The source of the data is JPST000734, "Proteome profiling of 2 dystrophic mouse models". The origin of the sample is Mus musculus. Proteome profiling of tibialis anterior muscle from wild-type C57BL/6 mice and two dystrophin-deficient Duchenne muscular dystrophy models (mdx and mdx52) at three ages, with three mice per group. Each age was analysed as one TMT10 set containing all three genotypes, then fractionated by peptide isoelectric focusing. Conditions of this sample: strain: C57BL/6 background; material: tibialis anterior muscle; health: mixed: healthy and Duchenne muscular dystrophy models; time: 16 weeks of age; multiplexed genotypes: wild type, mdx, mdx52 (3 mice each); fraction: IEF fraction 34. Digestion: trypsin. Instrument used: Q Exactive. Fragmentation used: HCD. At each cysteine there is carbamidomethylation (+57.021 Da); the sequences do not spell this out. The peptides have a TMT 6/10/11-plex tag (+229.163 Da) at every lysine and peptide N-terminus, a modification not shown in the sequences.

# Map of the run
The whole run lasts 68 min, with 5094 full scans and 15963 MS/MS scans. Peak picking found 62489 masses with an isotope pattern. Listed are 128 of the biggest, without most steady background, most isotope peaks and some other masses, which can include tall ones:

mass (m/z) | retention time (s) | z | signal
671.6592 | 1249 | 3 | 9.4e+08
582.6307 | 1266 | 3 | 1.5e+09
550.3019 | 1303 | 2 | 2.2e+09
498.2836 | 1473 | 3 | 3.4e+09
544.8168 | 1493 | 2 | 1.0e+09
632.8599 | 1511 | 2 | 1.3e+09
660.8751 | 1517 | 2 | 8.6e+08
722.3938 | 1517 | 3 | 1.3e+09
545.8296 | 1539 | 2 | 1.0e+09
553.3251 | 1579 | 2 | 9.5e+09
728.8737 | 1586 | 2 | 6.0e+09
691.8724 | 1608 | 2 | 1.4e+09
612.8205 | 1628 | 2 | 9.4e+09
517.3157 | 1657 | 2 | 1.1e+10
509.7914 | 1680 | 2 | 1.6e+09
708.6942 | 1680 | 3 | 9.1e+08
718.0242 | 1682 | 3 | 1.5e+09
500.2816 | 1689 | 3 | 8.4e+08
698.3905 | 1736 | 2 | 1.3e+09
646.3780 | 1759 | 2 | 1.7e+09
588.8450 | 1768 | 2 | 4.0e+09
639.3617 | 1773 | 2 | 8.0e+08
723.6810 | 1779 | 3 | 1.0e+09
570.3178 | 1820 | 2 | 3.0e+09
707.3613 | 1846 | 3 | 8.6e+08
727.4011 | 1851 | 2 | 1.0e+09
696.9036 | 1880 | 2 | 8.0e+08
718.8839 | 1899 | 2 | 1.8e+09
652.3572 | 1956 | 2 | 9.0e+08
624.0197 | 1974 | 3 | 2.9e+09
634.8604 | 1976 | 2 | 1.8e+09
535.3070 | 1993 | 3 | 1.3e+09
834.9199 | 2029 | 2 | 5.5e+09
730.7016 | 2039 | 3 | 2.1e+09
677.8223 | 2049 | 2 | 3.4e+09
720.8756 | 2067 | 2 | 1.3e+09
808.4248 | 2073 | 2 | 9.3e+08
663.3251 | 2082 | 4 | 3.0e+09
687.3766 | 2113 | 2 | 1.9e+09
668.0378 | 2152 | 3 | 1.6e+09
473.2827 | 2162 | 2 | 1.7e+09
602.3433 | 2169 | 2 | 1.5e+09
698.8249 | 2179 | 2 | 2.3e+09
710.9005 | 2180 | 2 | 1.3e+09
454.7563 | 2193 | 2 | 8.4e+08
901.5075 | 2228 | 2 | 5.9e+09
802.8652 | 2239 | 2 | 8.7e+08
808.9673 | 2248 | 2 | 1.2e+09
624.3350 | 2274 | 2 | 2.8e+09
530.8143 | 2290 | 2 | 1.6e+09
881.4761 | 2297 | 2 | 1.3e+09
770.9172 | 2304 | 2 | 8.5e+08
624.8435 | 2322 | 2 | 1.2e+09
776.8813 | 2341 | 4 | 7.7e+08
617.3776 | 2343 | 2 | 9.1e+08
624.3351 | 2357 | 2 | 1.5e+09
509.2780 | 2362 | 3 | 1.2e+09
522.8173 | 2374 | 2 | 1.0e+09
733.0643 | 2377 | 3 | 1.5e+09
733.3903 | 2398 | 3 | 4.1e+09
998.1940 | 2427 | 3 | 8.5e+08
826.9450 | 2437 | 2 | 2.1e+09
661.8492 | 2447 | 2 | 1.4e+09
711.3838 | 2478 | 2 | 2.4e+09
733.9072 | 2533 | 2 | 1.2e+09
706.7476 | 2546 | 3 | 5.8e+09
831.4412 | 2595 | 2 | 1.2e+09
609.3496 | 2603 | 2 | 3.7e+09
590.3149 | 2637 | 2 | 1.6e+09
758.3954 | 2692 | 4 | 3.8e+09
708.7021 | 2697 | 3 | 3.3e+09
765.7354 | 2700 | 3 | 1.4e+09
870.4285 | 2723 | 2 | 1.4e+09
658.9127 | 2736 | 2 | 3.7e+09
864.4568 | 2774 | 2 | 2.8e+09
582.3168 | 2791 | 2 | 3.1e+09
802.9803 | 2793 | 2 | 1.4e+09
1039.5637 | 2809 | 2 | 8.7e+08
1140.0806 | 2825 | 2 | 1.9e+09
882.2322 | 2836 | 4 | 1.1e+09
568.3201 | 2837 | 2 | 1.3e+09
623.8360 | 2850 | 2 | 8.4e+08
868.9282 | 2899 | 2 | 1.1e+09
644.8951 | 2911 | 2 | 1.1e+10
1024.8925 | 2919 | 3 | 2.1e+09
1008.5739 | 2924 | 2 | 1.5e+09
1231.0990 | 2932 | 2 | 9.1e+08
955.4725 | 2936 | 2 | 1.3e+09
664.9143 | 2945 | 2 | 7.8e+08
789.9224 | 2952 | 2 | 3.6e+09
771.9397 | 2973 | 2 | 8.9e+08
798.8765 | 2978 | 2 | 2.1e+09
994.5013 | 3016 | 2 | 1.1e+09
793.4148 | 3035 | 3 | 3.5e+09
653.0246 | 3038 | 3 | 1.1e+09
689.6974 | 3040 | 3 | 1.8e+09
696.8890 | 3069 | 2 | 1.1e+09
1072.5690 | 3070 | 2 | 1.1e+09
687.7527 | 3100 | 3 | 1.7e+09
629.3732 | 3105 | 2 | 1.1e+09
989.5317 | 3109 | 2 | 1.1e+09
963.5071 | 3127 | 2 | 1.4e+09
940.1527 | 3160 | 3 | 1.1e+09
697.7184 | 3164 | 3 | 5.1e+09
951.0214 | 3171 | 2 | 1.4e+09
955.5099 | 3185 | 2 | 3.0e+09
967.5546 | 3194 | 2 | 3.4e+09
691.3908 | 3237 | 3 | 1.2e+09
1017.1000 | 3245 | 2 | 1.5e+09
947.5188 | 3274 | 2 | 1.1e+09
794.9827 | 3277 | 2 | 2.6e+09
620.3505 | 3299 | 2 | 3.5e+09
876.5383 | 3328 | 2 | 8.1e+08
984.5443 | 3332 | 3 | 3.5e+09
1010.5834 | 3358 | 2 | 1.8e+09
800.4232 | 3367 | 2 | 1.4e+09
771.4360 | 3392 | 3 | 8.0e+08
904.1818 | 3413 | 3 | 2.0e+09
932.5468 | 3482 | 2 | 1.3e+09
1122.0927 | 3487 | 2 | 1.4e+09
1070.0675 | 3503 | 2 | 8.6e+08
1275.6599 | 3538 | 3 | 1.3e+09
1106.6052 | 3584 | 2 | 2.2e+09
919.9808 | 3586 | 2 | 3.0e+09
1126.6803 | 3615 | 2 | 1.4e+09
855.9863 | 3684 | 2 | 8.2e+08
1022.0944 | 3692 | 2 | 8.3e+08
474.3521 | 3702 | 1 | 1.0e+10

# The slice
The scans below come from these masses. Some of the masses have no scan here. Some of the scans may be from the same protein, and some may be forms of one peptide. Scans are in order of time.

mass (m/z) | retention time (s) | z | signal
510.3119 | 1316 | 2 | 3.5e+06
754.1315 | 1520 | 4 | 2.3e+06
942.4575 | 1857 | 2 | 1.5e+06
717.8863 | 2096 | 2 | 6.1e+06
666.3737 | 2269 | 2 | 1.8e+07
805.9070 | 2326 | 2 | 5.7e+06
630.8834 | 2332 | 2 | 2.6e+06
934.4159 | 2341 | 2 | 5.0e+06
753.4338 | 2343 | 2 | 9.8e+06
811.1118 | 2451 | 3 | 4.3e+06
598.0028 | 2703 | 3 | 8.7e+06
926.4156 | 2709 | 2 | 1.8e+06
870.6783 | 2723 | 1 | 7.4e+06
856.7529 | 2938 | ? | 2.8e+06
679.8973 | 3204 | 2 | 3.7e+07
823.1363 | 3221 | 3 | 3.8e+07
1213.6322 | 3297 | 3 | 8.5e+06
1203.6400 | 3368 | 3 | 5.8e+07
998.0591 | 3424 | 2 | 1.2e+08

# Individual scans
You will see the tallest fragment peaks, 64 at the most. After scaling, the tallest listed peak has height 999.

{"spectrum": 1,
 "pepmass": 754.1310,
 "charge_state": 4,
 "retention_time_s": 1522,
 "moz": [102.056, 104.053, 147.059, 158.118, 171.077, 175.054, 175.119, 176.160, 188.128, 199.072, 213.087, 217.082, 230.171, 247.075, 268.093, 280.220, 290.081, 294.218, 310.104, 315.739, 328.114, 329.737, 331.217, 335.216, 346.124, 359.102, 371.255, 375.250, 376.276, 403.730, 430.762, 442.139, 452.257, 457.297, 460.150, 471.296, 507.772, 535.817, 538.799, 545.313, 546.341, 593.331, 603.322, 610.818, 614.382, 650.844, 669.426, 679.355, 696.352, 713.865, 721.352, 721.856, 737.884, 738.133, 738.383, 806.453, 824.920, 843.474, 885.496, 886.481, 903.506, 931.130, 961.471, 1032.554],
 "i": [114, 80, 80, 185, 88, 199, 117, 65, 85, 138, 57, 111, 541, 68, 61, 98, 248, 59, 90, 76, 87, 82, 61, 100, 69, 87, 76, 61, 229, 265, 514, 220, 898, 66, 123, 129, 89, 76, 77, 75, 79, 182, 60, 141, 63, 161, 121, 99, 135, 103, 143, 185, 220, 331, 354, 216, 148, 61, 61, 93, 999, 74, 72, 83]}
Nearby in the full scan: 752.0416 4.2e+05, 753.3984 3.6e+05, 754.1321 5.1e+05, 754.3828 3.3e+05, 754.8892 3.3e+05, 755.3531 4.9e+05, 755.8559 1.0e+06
Potential peptides:
#1 KAM[Oxidation]AEEDN[Deamidated]GSIGEETDSSPGRK selected as M+1 [55%]
From: Stromal interaction molecule 1 (Stim1, P70302), if the peptide is right
Peak labels: [(102.06, "imm. E"), (104.05, "imm. M"), (230.17, "intact tag"), (294.22, "b1++"), (329.74, "b2++"), (335.22, "y4-NH3++"), (376.28, "y1+"), (430.76, "y6++"), (538.80, "y8++"), (603.32, "y9++"), (669.43, "y4-NH3+"), (696.35, "y11++"), (737.88, "p-CH4SO++++"), (738.13, "p-CH4SO++++ M+1"), (738.38, "p-CH4SO++++ M+2"), (824.92, "y14++")]

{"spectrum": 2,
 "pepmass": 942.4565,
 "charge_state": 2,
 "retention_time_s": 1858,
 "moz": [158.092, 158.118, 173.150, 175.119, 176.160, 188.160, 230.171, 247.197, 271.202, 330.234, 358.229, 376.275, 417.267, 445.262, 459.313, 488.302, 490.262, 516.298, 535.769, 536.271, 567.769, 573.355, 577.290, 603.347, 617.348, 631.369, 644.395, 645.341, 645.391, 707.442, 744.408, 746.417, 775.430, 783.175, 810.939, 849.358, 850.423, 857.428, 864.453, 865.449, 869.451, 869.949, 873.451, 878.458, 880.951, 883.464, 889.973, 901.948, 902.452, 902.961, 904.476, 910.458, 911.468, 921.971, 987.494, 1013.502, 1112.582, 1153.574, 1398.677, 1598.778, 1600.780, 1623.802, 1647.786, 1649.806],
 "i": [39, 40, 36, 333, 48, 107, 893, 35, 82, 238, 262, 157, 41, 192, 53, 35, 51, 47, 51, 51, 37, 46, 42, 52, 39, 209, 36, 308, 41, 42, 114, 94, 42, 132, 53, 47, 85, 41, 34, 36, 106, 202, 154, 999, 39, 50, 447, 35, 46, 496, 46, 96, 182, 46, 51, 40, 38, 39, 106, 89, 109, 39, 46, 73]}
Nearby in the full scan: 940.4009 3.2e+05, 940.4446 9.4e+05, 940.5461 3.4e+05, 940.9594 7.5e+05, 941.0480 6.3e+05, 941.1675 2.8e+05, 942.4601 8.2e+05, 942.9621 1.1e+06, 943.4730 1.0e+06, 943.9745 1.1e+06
Potential peptides:
#1 QSAEVENM[Oxidation]M[Oxidation]ISVER [99%]
From: ATP-binding cassette sub-family C member 4 (Abcc4, E9Q236)
Peak labels: [(158.09, "y1-NH3+"), (175.12, "y1+"), (230.17, "intact tag"), (330.23, "a1+"), (358.23, "b1+"), (417.27, "a2+"), (445.26, "b2+"), (488.30, "a3+"), (490.26, "y4+"), (516.30, "b3+"), (603.35, "y5+"), (617.35, "a4+"), (645.34, "b4+"), (744.41, "b5+"), (873.45, "b6+"), (910.46, "p-CH4SO++"), (987.49, "b7+")]

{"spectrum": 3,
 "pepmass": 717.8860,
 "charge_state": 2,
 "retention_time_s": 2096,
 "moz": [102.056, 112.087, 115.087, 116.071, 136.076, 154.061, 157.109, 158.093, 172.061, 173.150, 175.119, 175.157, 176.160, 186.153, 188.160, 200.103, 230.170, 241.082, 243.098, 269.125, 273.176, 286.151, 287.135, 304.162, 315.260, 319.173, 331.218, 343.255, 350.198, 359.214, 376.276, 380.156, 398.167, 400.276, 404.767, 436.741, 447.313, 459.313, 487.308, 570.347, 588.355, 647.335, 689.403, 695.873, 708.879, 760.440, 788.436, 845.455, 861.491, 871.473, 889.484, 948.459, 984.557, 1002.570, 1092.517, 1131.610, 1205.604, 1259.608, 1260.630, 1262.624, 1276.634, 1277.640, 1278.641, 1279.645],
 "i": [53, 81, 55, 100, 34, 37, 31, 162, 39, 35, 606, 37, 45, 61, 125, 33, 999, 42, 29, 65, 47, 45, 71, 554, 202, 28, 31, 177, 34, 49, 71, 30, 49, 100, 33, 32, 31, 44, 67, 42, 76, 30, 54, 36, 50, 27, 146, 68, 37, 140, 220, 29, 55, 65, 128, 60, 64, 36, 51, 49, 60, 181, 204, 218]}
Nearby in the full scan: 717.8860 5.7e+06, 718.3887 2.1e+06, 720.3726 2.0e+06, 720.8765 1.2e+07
Potential peptides:
#1 LGSTEATIEER [99%]
From: WD repeat-containing protein 43 (Wdr43, Q6ZQL4)
Peak labels: [(102.06, "imm. E"), (112.09, "imm. R-NH3"), (157.11, "y1-H2O+"), (158.09, "y1-NH3+"), (175.12, "y1+"), (230.17, "intact tag"), (286.15, "y2-H2O+"), (287.14, "y2-NH3+"), (304.16, "y2+"), (315.26, "a1+"), (343.26, "b1+"), (400.28, "b2+"), (459.31, "a3+"), (487.31, "b3+"), (570.35, "b4-H2O+"), (588.36, "b4+"), (647.34, "y5+"), (708.88, "p-H2O++"), (760.44, "a6+"), (788.44, "b6+"), (861.49, "a7+"), (871.47, "b7-H2O+"), (889.48, "b7+"), (948.46, "y8+"), (984.56, "b8-H2O+"), (1002.57, "b8+"), (1092.52, "y10+"), (1131.61, "b9+")]

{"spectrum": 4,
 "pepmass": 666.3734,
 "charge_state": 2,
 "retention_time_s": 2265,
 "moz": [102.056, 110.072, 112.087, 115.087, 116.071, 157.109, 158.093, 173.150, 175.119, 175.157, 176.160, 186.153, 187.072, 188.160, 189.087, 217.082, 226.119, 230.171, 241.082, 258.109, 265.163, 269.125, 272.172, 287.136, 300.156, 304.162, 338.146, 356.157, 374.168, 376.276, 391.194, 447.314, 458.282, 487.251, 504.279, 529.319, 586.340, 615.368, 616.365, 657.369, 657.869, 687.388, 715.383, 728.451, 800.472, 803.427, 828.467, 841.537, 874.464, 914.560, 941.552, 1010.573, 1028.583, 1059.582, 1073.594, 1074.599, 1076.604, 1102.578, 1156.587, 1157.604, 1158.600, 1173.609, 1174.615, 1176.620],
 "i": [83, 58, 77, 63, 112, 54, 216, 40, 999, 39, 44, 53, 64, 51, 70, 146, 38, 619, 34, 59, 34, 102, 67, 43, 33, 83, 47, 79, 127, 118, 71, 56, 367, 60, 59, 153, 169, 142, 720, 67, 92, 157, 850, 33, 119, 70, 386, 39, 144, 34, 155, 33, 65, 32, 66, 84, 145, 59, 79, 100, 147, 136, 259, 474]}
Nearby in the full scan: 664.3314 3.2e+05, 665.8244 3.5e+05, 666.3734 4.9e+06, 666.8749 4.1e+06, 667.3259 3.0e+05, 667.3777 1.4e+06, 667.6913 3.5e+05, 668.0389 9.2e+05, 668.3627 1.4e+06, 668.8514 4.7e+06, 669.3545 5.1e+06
Potential peptides:
#1 VEQLELSER [40%]
#2 VQELELSER [30%]
Peak labels, assuming the first: [(102.06, "imm. E"), (112.09, "imm. R-NH3"), (157.11, "y1-H2O+"), (158.09, "y1-NH3+"), (175.12, "y1+"), (230.17, "intact tag"), (287.14, "y2-NH3+"), (304.16, "y2+"), (374.17, "y3-NH3+"), (391.19, "y3+"), (458.28, "b2+"), (487.25, "y4-NH3+"), (504.28, "y4+"), (586.34, "b3+"), (657.37, "p-H2O++"), (657.87, "p-H2O++ M+1"), (800.47, "a5+"), (828.47, "b5+"), (874.46, "y7+"), (941.55, "b6+"), (1010.57, "b7-H2O+"), (1028.58, "b7+")]

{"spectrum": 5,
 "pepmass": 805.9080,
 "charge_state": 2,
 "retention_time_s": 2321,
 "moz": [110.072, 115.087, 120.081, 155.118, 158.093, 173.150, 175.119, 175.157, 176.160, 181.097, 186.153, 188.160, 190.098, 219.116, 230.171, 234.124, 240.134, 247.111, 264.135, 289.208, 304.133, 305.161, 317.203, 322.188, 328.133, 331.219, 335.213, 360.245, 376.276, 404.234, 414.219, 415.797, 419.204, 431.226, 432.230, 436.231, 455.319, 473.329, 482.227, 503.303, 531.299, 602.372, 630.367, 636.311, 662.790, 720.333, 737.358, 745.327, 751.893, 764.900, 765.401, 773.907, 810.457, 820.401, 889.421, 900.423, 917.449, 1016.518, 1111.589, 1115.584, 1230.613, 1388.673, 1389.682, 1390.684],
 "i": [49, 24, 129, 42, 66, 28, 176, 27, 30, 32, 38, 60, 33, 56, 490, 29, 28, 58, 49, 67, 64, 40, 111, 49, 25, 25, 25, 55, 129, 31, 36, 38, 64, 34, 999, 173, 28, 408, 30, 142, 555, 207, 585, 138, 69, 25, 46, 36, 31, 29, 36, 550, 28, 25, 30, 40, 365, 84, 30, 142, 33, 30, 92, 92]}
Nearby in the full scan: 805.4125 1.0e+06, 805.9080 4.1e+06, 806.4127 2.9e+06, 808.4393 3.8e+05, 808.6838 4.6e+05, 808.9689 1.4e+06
Potential peptides:
#1 SDVVPM[Oxidation]TAENFR [99%]
From: Peptidyl-prolyl cis-trans isomerase E (Ppie, Q9QZH3)
Peak labels: [(120.08, "imm. F"), (158.09, "y1-NH3+"), (175.12, "y1+"), (230.17, "intact tag"), (289.21, "a1+"), (305.16, "y2-NH3+"), (317.20, "b1+"), (322.19, "y2+"), (404.23, "a2+"), (414.22, "b2-H2O+"), (419.20, "y3-NH3+"), (432.23, "b2+"), (436.23, "y3+"), (482.23, "y8-H2O++"), (503.30, "a3+"), (531.30, "b3+"), (602.37, "a4+"), (630.37, "b4+"), (636.31, "y5+"), (720.33, "y6-NH3+"), (737.36, "y6+"), (773.91, "p-CH4SO++"), (810.46, "b6-CH4SO+"), (820.40, "y7-CH4SO+"), (917.45, "y8-CH4SO+"), (1016.52, "y9-CH4SO+"), (1111.59, "b9-CH4SO+"), (1115.58, "y10-CH4SO+"), (1230.61, "y11-CH4SO+")]

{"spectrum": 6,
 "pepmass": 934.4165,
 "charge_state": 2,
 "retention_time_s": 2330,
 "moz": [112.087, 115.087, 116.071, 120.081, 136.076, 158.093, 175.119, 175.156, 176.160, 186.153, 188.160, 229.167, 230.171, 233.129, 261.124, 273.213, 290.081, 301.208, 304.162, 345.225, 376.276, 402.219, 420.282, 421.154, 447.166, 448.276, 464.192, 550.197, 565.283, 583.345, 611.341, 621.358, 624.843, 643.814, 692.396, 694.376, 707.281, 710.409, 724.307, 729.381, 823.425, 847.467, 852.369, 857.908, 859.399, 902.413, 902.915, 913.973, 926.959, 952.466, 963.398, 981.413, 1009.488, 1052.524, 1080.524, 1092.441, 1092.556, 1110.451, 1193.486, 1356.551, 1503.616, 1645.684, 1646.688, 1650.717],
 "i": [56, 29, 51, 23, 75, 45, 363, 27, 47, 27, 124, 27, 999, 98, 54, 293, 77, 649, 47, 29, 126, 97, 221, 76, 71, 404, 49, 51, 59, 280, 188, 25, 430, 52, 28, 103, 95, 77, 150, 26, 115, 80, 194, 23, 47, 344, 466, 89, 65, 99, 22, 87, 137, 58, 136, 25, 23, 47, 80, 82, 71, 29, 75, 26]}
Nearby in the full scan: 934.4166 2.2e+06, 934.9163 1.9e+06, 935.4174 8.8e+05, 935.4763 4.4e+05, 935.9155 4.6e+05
Potential peptides:
#1 AFYM[Oxidation]EEGAPYCER [99%]
From: PDZ and LIM domain protein 7 (Pdlim7, Q3TJD7)
Peak labels: [(112.09, "imm. R-NH3"), (120.08, "imm. F"), (136.08, "imm. Y"), (158.09, "y1-NH3+"), (175.12, "y1+"), (230.17, "intact tag"), (233.13, "int PY-CO"), (261.12, "int PY"), (273.21, "a1+"), (290.08, "int CE"), (301.21, "b1+"), (304.16, "y2+"), (420.28, "a2+"), (421.15, "int PYC"), (447.17, "y3-NH3+"), (448.28, "b2+"), (464.19, "y3+"), (550.20, "int PYCE"), (583.35, "a3+"), (611.34, "b3+"), (694.38, "b4-CH4SO+"), (707.28, "y5-NH3+"), (724.31, "y5+"), (823.43, "b5-CH4SO+"), (852.37, "y7+"), (902.41, "p-CH4SO++"), (902.92, "p-CH4SO++ M+1"), (952.47, "b6-CH4SO+"), (963.40, "y8-H2O+"), (981.41, "y8+"), (1009.49, "b7-CH4SO+"), (1080.52, "b8-CH4SO+"), (1092.44, "y9-H2O+"), (1110.45, "y9+"), (1193.49, "y10-CH4SO+"), (1356.55, "y11-CH4SO+"), (1503.62, "y12-CH4SO+")]

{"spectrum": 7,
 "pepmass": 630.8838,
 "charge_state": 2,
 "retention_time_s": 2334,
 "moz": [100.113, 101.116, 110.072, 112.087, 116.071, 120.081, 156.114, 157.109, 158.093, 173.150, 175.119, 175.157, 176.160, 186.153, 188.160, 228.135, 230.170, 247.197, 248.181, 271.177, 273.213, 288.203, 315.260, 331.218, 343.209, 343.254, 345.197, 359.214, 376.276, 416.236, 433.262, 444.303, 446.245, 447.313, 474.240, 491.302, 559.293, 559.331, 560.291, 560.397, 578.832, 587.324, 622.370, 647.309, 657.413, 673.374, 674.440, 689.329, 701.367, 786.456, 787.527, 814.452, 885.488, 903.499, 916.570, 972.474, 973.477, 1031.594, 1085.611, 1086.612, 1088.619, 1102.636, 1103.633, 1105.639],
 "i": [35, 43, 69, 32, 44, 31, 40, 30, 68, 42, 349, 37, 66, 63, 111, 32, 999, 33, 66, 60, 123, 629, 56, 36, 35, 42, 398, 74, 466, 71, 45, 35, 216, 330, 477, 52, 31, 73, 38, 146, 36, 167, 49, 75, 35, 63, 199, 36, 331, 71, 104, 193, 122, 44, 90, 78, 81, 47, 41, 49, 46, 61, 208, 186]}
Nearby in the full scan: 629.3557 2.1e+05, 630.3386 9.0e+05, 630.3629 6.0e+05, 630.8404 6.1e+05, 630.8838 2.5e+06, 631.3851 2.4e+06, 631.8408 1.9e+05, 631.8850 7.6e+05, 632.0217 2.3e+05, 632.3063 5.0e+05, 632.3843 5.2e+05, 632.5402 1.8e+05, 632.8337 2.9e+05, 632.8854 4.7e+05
Potential peptides:
#1 DEINLAK [99%]
From: Stromal interaction molecule 1 (Stim1, P70302)
Peak labels: [(228.14, "int IN"), (230.17, "intact tag"), (345.20, "b1+"), (376.28, "y1+"), (446.25, "a2+"), (447.31, "y2+"), (474.24, "b2+"), (559.33, "a3+"), (560.40, "y3+"), (587.32, "b3+"), (622.37, "p-NH3++"), (657.41, "y4-NH3+"), (673.37, "a4+"), (674.44, "y4+"), (701.37, "b4+"), (786.46, "a5+"), (787.53, "y5+"), (814.45, "b5+"), (885.49, "b6+"), (916.57, "y6+")]

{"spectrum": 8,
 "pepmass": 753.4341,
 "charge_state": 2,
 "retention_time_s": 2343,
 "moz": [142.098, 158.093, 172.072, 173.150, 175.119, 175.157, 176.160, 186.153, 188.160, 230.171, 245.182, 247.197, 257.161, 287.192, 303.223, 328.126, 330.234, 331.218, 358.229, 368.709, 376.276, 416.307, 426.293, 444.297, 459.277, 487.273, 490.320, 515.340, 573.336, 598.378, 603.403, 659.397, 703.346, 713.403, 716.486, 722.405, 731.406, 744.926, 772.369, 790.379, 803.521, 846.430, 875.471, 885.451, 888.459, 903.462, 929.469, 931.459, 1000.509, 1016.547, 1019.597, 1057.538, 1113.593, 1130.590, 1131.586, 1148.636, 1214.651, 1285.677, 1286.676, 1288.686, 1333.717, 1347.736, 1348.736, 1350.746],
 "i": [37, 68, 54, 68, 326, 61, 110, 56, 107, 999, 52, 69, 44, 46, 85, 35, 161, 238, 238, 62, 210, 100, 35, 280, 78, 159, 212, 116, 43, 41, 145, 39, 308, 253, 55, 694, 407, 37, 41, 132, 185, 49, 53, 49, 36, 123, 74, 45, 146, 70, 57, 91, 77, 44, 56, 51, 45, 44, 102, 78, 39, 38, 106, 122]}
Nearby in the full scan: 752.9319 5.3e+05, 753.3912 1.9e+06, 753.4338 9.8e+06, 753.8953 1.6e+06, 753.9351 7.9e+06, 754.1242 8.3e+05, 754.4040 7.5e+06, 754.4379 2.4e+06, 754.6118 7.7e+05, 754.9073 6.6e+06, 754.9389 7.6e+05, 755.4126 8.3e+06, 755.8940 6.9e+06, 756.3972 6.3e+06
Potential peptides:
#1 QETDSLLNK [99%]
From: Spermine synthase (Sms, P97355)
Peak labels: [(230.17, "intact tag"), (330.23, "a1+"), (358.23, "b1+"), (376.28, "y1+"), (459.28, "a2+"), (487.27, "b2+"), (490.32, "y2+"), (603.40, "y3+"), (703.35, "b4+"), (716.49, "y4+"), (744.93, "p-NH3++"), (772.37, "b5-H2O+"), (790.38, "b5+"), (803.52, "y5+"), (875.47, "a6+"), (885.45, "b6-H2O+"), (903.46, "b6+"), (1016.55, "b7+"), (1019.60, "y7+"), (1130.59, "b8+"), (1131.59, "b8+ M+1"), (1148.64, "y8+")]

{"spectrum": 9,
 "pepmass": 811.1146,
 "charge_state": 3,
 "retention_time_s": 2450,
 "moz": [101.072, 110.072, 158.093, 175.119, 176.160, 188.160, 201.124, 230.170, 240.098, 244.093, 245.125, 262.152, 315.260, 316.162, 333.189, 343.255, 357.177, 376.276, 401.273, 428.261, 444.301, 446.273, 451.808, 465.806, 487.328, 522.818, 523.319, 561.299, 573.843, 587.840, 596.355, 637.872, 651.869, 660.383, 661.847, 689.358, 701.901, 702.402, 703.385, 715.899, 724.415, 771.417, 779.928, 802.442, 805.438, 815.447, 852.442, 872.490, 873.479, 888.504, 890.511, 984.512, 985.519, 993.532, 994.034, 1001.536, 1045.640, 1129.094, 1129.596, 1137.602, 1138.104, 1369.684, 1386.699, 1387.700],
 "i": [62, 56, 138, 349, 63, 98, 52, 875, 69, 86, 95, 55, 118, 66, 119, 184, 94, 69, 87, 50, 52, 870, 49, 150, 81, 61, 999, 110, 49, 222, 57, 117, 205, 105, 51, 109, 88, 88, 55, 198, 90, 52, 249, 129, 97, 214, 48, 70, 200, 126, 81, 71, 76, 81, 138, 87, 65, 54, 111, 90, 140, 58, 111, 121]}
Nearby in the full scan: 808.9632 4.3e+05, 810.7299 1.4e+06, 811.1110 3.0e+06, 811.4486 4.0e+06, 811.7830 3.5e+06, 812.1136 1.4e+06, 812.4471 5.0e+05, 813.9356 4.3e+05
Potential peptides:
#1 LTKEDEQQQALQDIASR [99%]
From: DNA ligase 3 (Lig3, P97386)
Peak labels: [(101.07, "imm. Q"), (158.09, "y1-NH3+"), (175.12, "y1+"), (230.17, "intact tag"), (244.09, "int QD"), (245.13, "y2-NH3+"), (262.15, "y2+"), (315.26, "a1+"), (316.16, "y3-NH3+"), (333.19, "y3+"), (343.26, "b1+"), (357.18, "int LQD"), (428.26, "y4-H2O+"), (444.30, "b2+"), (446.27, "y4+"), (465.81, "b4++"), (523.32, "b5++"), (561.30, "y5+"), (587.84, "b6++"), (651.87, "b7++"), (689.36, "y6+"), (703.39, "int TKED"), (715.90, "b8++"), (771.42, "b9-NH3++"), (779.93, "b9++"), (802.44, "y7+"), (805.44, "p-NH3+++"), (815.45, "b10++"), (873.48, "y8+"), (984.51, "y9-NH3+"), (985.52, "y15-H2O++"), (993.53, "b13++"), (994.03, "b13++ M+1"), (1001.54, "y9+"), (1045.64, "b5+"), (1129.60, "y10+"), (1386.70, "y12+"), (1387.70, "y12+ M+1")]

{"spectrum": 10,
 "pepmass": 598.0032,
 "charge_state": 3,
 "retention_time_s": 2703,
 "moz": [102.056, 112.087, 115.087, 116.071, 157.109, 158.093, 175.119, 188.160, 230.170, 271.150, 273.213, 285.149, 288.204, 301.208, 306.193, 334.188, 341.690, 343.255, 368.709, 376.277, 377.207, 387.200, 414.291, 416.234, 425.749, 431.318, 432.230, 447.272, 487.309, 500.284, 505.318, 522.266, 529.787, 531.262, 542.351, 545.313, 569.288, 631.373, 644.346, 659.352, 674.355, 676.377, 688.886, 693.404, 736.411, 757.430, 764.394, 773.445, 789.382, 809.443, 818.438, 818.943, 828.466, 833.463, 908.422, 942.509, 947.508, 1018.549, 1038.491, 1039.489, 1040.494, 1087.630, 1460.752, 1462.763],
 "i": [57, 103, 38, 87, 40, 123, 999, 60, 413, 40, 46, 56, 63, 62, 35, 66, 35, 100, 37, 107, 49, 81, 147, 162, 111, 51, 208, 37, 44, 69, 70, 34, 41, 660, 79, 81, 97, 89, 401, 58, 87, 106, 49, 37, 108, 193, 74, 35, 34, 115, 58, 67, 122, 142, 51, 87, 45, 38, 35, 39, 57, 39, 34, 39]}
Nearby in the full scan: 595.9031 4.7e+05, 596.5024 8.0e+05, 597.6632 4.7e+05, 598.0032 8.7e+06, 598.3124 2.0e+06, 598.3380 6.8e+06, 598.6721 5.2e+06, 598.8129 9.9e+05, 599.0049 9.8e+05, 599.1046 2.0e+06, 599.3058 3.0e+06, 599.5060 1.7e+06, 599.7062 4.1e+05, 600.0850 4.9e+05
Potential peptides:
#1 ADDILANPPRLPDR [99%]
From: Collagen alpha-1(XVIII) chain (Col18a1, P39061)
Peak labels: [(112.09, "imm. R-NH3"), (157.11, "y1-H2O+"), (158.09, "y1-NH3+"), (175.12, "y1+"), (230.17, "intact tag"), (273.21, "a1+"), (301.21, "b1+"), (368.71, "y6-NH3++"), (387.20, "y3+"), (416.23, "b2+"), (425.75, "y7++"), (500.28, "y4+"), (531.26, "b3+"), (631.37, "y11++"), (644.35, "b4+"), (676.38, "int PPRLPD"), (688.89, "y12++"), (736.41, "y6-NH3+"), (757.43, "b5+"), (809.44, "b13++"), (828.47, "b6+"), (833.46, "y7-NH3+"), (942.51, "b7+"), (947.51, "y8-NH3+"), (1018.55, "y9-NH3+")]

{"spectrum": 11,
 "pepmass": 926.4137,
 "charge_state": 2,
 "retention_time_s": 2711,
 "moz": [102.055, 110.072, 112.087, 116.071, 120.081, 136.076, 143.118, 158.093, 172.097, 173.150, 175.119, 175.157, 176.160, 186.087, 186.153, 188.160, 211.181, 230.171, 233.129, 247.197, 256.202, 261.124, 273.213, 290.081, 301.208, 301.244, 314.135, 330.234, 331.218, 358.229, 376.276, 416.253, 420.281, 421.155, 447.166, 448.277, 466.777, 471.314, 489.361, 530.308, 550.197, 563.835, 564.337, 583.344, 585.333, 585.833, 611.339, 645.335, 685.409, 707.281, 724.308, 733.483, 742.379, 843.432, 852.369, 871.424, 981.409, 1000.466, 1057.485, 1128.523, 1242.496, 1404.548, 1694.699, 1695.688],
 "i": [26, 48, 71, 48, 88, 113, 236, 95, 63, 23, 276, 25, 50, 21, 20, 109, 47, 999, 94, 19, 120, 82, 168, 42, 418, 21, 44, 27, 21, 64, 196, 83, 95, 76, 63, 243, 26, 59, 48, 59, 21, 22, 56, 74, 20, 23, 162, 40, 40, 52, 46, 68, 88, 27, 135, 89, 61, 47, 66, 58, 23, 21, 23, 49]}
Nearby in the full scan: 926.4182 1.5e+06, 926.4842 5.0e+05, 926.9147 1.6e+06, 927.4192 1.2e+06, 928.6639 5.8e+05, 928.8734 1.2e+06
Relative to scan 6, the neutral mass is about 16.01 Da lighter. The peaks in common include scan 6's b1+, b2+, b3+, y1+, y5+, y7+ and y8+.
Potential peptides:
#1 AFYMEEGAPYCER [99%]
From: PDZ and LIM domain protein 7 (Pdlim7, Q3TJD7)
Peak labels: [(102.06, "imm. E"), (112.09, "imm. R-NH3"), (120.08, "imm. F"), (136.08, "imm. Y"), (158.09, "y1-NH3+"), (175.12, "y1+"), (230.17, "intact tag"), (233.13, "int PY-CO"), (261.12, "int PY"), (273.21, "a1+"), (290.08, "int CE"), (301.21, "b1+"), (420.28, "a2+"), (421.16, "int PYC"), (447.17, "y3-NH3+"), (448.28, "b2+"), (550.20, "int PYCE"), (583.34, "a3+"), (611.34, "b3+"), (707.28, "y5-NH3+"), (724.31, "y5+"), (742.38, "b4+"), (843.43, "a5+"), (852.37, "y7+"), (871.42, "b5+"), (981.41, "y8+"), (1000.47, "b6+"), (1057.49, "b7+"), (1128.52, "b8+"), (1404.55, "y11+")]

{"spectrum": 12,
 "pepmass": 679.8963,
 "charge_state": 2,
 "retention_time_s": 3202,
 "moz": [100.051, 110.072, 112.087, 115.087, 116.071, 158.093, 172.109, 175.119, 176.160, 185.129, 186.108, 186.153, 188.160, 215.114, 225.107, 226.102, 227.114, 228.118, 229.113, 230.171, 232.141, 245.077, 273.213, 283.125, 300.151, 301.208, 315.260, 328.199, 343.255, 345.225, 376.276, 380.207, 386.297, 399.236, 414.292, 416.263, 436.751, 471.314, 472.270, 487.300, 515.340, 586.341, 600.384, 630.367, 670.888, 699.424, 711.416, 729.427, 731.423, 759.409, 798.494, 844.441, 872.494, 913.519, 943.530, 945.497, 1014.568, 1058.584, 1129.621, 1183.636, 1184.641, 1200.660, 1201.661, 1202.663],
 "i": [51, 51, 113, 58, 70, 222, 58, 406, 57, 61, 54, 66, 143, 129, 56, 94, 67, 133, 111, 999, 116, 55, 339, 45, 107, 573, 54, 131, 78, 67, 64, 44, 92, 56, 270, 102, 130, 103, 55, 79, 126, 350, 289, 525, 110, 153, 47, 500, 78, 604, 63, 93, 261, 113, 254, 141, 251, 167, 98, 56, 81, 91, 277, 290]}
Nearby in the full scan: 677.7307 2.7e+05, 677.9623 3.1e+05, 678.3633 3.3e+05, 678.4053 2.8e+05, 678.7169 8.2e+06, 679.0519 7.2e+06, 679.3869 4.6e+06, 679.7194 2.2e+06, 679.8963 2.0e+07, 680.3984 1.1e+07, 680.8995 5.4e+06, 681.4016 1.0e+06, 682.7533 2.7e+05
Potential peptides:
#1 ALTDELAALGR [99%]
From: Estradiol 17-beta-dehydrogenase 11 (Hsd17b11, Q9EQ06)
Peak labels: [(112.09, "imm. R-NH3"), (158.09, "y1-NH3+"), (175.12, "y1+"), (185.13, "int LA"), (215.11, "y2-NH3+"), (230.17, "intact tag"), (232.14, "y2+"), (245.08, "int DE"), (273.21, "a1+"), (301.21, "b1+"), (328.20, "y3-NH3+"), (345.23, "y3+"), (386.30, "a2+"), (399.24, "y4-NH3+"), (414.29, "b2+"), (416.26, "y4+"), (487.30, "y5+"), (515.34, "b3+"), (600.38, "y6+"), (630.37, "b4+"), (670.89, "p-H2O++"), (711.42, "y7-H2O+"), (729.43, "y7+"), (759.41, "b5+"), (872.49, "b6+"), (943.53, "b7+"), (945.50, "y9+"), (1014.57, "b8+"), (1058.58, "y10+")]

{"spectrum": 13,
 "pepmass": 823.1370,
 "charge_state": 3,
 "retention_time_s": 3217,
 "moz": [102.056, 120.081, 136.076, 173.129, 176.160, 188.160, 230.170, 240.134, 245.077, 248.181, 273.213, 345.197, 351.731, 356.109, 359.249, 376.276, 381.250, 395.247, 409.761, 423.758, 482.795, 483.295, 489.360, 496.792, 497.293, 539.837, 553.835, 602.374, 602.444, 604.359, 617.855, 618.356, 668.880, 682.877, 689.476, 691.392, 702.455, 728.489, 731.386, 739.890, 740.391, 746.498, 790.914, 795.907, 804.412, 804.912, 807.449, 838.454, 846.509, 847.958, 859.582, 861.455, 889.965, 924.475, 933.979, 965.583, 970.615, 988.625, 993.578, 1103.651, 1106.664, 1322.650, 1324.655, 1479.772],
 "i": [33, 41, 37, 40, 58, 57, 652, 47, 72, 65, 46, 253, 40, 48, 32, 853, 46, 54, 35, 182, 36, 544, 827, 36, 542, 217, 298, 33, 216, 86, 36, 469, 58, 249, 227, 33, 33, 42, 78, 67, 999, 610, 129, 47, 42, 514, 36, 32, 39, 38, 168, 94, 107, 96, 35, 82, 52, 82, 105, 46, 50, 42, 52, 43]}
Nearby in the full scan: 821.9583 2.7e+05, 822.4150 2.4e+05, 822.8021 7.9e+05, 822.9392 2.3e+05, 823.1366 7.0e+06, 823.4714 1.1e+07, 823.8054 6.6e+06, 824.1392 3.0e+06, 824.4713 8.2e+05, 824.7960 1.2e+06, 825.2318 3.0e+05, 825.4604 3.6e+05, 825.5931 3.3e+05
Potential peptides:
#1 DKSGFIEEDELGSILK [99%]
From: Parvalbumin alpha (Pvalb, P32848)
Peak labels: [(102.06, "imm. E"), (120.08, "imm. F"), (230.17, "intact tag"), (245.08, "int ED"), (345.20, "b1+"), (351.73, "b2++"), (359.25, "y1-NH3+"), (376.28, "y1+"), (395.25, "b3++"), (423.76, "b4++"), (489.36, "y2+"), (497.29, "b5++"), (553.84, "b6++"), (602.44, "y3+"), (618.36, "b7++"), (682.88, "b8++"), (689.48, "y4+"), (702.46, "b2+"), (728.49, "y5-H2O+"), (731.39, "b9-H2O++"), (740.39, "b9++"), (746.50, "y5+"), (795.91, "b10-H2O++"), (804.91, "b10++"), (846.51, "b4+"), (859.58, "y6+"), (861.46, "b11++"), (889.97, "b12++"), (924.48, "b13-H2O++"), (965.58, "a5+"), (970.62, "y7-H2O+"), (988.63, "y7+"), (993.58, "b5+"), (1103.65, "y8+"), (1106.66, "b6+"), (1479.77, "b9+")]

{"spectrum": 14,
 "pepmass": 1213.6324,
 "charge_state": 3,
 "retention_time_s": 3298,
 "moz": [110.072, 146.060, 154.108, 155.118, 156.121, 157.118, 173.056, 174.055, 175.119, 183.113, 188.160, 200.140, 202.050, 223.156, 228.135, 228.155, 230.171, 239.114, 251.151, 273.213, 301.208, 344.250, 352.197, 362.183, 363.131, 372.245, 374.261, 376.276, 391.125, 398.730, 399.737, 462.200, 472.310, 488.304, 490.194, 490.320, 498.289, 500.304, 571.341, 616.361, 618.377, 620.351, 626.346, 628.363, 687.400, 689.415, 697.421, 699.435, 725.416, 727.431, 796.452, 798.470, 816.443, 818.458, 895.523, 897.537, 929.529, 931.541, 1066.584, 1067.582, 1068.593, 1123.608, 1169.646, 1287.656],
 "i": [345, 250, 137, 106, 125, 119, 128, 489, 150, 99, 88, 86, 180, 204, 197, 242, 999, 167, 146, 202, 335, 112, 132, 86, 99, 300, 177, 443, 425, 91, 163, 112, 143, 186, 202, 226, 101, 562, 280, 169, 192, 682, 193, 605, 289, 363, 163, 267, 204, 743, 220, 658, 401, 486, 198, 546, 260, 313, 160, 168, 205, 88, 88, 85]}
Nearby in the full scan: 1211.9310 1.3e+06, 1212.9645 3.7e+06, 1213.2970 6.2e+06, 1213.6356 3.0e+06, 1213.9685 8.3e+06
Potential peptides:
#1 AAQAGVAVGDW[Dioxidation]VLNIDGENAGSLTHIEAQNK [85%]
From: PDZ and LIM domain protein 7 (Pdlim7, Q3TJD7)
Peak labels: [(110.07, "imm. H"), (173.06, "int GD"), (200.14, "int LN-CO"), (223.16, "int HI-CO"), (228.14, "int LN"), (230.17, "intact tag"), (239.11, "int TH"), (251.15, "int HI"), (273.21, "a1+"), (301.21, "b1+"), (344.25, "a2+"), (352.20, "int LTH"), (372.25, "b2+"), (376.28, "y1+"), (391.13, "int GDW[Dioxidation]"), (472.31, "a3+"), (490.19, "int VGDW[Dioxidation]"), (490.32, "y2+"), (500.30, "b3+"), (571.34, "b4+"), (618.38, "y3+"), (628.36, "b5+"), (689.42, "y4+"), (699.44, "a6+"), (727.43, "b6+"), (798.47, "b7+"), (818.46, "y5+"), (897.54, "b8+"), (931.54, "y6+"), (1068.59, "y7+"), (1169.65, "y8+"), (1287.66, "b11+")]

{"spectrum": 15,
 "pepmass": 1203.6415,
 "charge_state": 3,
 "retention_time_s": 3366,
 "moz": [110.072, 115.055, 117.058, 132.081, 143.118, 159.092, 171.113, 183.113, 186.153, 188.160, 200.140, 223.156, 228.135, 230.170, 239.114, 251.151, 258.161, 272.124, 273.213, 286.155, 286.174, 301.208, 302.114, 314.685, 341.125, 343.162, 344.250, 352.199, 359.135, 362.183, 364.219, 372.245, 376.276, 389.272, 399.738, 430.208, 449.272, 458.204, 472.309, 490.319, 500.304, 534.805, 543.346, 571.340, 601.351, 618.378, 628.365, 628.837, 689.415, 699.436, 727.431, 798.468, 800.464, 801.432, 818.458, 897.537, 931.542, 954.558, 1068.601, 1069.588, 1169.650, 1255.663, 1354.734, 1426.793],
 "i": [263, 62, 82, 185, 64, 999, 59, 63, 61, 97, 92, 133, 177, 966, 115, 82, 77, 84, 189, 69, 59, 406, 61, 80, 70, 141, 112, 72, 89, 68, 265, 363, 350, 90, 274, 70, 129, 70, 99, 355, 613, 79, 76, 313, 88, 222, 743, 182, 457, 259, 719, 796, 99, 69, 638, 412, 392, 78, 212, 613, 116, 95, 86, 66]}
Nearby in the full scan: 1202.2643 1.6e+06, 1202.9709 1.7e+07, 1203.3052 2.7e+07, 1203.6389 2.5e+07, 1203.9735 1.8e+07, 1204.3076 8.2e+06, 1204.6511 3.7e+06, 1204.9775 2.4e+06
Potential peptides:
#1 AAQAGVAVGDWVLNIDGENAGSLTHIEAQNK selected as M+2 [98%]
From: PDZ and LIM domain protein 7 (Pdlim7, Q3TJD7)
Peak labels: [(110.07, "imm. H"), (143.12, "int VA-CO"), (159.09, "imm. W"), (171.11, "int VA"), (200.14, "int LN-CO"), (223.16, "int HI-CO"), (228.14, "int LN"), (230.17, "intact tag"), (239.11, "int TH"), (251.15, "int HI"), (258.16, "int WV-CO"), (272.12, "int VGD"), (273.21, "a1+"), (286.16, "int WV"), (301.21, "b1+"), (302.11, "int DW"), (343.16, "int NID"), (344.25, "a2+"), (352.20, "int LTH"), (359.14, "int GDW"), (372.25, "b2+"), (376.28, "y1+"), (458.20, "int VGDW"), (472.31, "a3+"), (490.32, "y2+"), (500.30, "b3+"), (534.81, "y7++"), (543.35, "a4+"), (571.34, "b4+"), (601.35, "y3-NH3+"), (618.38, "y3+"), (628.37, "b5+"), (689.42, "y4+"), (699.44, "a6+"), (727.43, "b6+"), (798.47, "b7+"), (801.43, "y5-NH3+"), (818.46, "y5+"), (897.54, "b8+"), (931.54, "y6+"), (954.56, "b9+"), (1068.60, "y7+"), (1069.59, "b10+"), (1169.65, "y8+"), (1255.66, "b11+"), (1354.73, "b12+"), (1426.79, "y11+")]

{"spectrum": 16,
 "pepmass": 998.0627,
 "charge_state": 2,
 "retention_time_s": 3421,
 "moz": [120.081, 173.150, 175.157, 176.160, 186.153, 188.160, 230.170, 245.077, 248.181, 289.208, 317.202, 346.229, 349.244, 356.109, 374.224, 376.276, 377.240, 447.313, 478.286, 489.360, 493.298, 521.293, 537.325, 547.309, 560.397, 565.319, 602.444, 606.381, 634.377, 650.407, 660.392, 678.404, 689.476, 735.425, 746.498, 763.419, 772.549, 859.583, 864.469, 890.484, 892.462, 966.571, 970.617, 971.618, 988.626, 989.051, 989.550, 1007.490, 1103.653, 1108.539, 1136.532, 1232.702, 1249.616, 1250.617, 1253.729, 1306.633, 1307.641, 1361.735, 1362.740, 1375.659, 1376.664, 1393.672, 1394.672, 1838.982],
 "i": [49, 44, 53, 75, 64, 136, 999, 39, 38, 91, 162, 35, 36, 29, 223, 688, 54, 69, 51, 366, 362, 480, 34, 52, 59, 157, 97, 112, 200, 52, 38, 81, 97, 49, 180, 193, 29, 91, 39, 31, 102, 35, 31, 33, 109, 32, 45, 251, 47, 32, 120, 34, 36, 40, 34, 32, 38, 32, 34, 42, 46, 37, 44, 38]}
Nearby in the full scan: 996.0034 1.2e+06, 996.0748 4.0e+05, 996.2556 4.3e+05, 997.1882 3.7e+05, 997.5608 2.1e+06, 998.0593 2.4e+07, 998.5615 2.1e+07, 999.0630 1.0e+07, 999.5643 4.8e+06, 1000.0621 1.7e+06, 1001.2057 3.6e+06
Against scan 13, this peptide measures about 472.28 Da lighter. Recurring here: scan 13's y1+, y2+, y3+, y4+, y5+, y6+, y7+ and y8+. Shifted by that mass: that scan's b4+ to 374.22 (b2+ here), b5+ to 521.29 (b3+ here), b6+ to 634.38 (b4+ here), b9+ to 1007.49 (b7+ here).
Potential peptides:
#1 SGFIEEDELGSILK [99%]
From: Parvalbumin alpha (Pvalb, P32848)
Peak labels: [(120.08, "imm. F"), (230.17, "intact tag"), (245.08, "int ED"), (289.21, "a1+"), (317.20, "b1+"), (346.23, "a2+"), (374.22, "b2+"), (376.28, "y1+"), (489.36, "y2+"), (493.30, "a3+"), (521.29, "b3+"), (602.44, "y3+"), (606.38, "a4+"), (634.38, "b4+"), (689.48, "y4+"), (735.43, "a5+"), (746.50, "y5+"), (763.42, "b5+"), (859.58, "y6+"), (864.47, "a6+"), (892.46, "b6+"), (970.62, "y7-H2O+"), (971.62, "y7-H2O+ M+1"), (988.63, "y7+"), (989.05, "p-H2O++"), (989.55, "p-NH3++"), (1007.49, "b7+"), (1103.65, "y8+"), (1108.54, "a8+"), (1136.53, "b8+"), (1232.70, "y9+"), (1249.62, "b9+"), (1250.62, "b9+ M+1"), (1306.63, "b10+"), (1307.64, "b10+ M+1"), (1361.74, "y10+"), (1362.74, "y10+ M+1"), (1375.66, "b11-H2O+"), (1376.66, "b11-H2O+ M+1"), (1393.67, "b11+"), (1394.67, "b11+ M+1")]

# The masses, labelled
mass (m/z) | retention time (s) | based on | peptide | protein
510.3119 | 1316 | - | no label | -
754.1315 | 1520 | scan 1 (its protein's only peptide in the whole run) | KAM[Oxidation]AEEDN[Deamidated]GSIGEETDSSPGRK selected as M+1 (uncertain) | Stim1, if the peptide is right (rests on one peptide)
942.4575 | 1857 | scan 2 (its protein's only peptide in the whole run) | QSAEVENM[Oxidation]M[Oxidation]ISVER | Abcc4 (rests on one peptide)
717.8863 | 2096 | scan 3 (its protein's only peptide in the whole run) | LGSTEATIEER | Wdr43 (rests on one peptide)
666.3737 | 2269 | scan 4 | VEQLELSER (only a guess) | -
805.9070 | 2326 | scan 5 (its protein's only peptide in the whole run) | SDVVPM[Oxidation]TAENFR | Ppie (rests on one peptide)
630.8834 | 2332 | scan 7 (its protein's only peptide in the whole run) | DEINLAK | Stim1 (rests on one peptide)
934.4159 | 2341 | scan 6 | AFYM[Oxidation]EEGAPYCER | Pdlim7
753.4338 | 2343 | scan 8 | QETDSLLNK | Sms
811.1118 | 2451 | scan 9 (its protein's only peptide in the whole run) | LTKEDEQQQALQDIASR | Lig3 (rests on one peptide)
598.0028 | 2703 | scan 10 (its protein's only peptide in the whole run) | ADDILANPPRLPDR | Col18a1 (rests on one peptide)
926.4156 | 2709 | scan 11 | AFYMEEGAPYCER | Pdlim7
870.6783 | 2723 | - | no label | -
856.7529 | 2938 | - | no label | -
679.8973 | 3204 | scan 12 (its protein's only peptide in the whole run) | ALTDELAALGR | Hsd17b11 (rests on one peptide)
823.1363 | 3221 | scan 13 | DKSGFIEEDELGSILK | Pvalb
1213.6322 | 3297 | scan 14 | AAQAGVAVGDW[Dioxidation]VLNIDGENAGSLTHIEAQNK | Pdlim7
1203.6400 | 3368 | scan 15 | AAQAGVAVGDWVLNIDGENAGSLTHIEAQNK selected as M+2 | Pdlim7
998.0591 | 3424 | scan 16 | SGFIEEDELGSILK | Pvalb

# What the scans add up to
- Scans 6, 11, 14 and 15: 2 peptides of PDZ and LIM domain protein 7 (Pdlim7, Q3TJD7). These scans cover residues 39-69 and 378-390 of its 457 residues.
- Scans 13 and 16: 2 peptides of Parvalbumin alpha (Pvalb, P32848). These scans cover residues 54-69 of its 110 residues.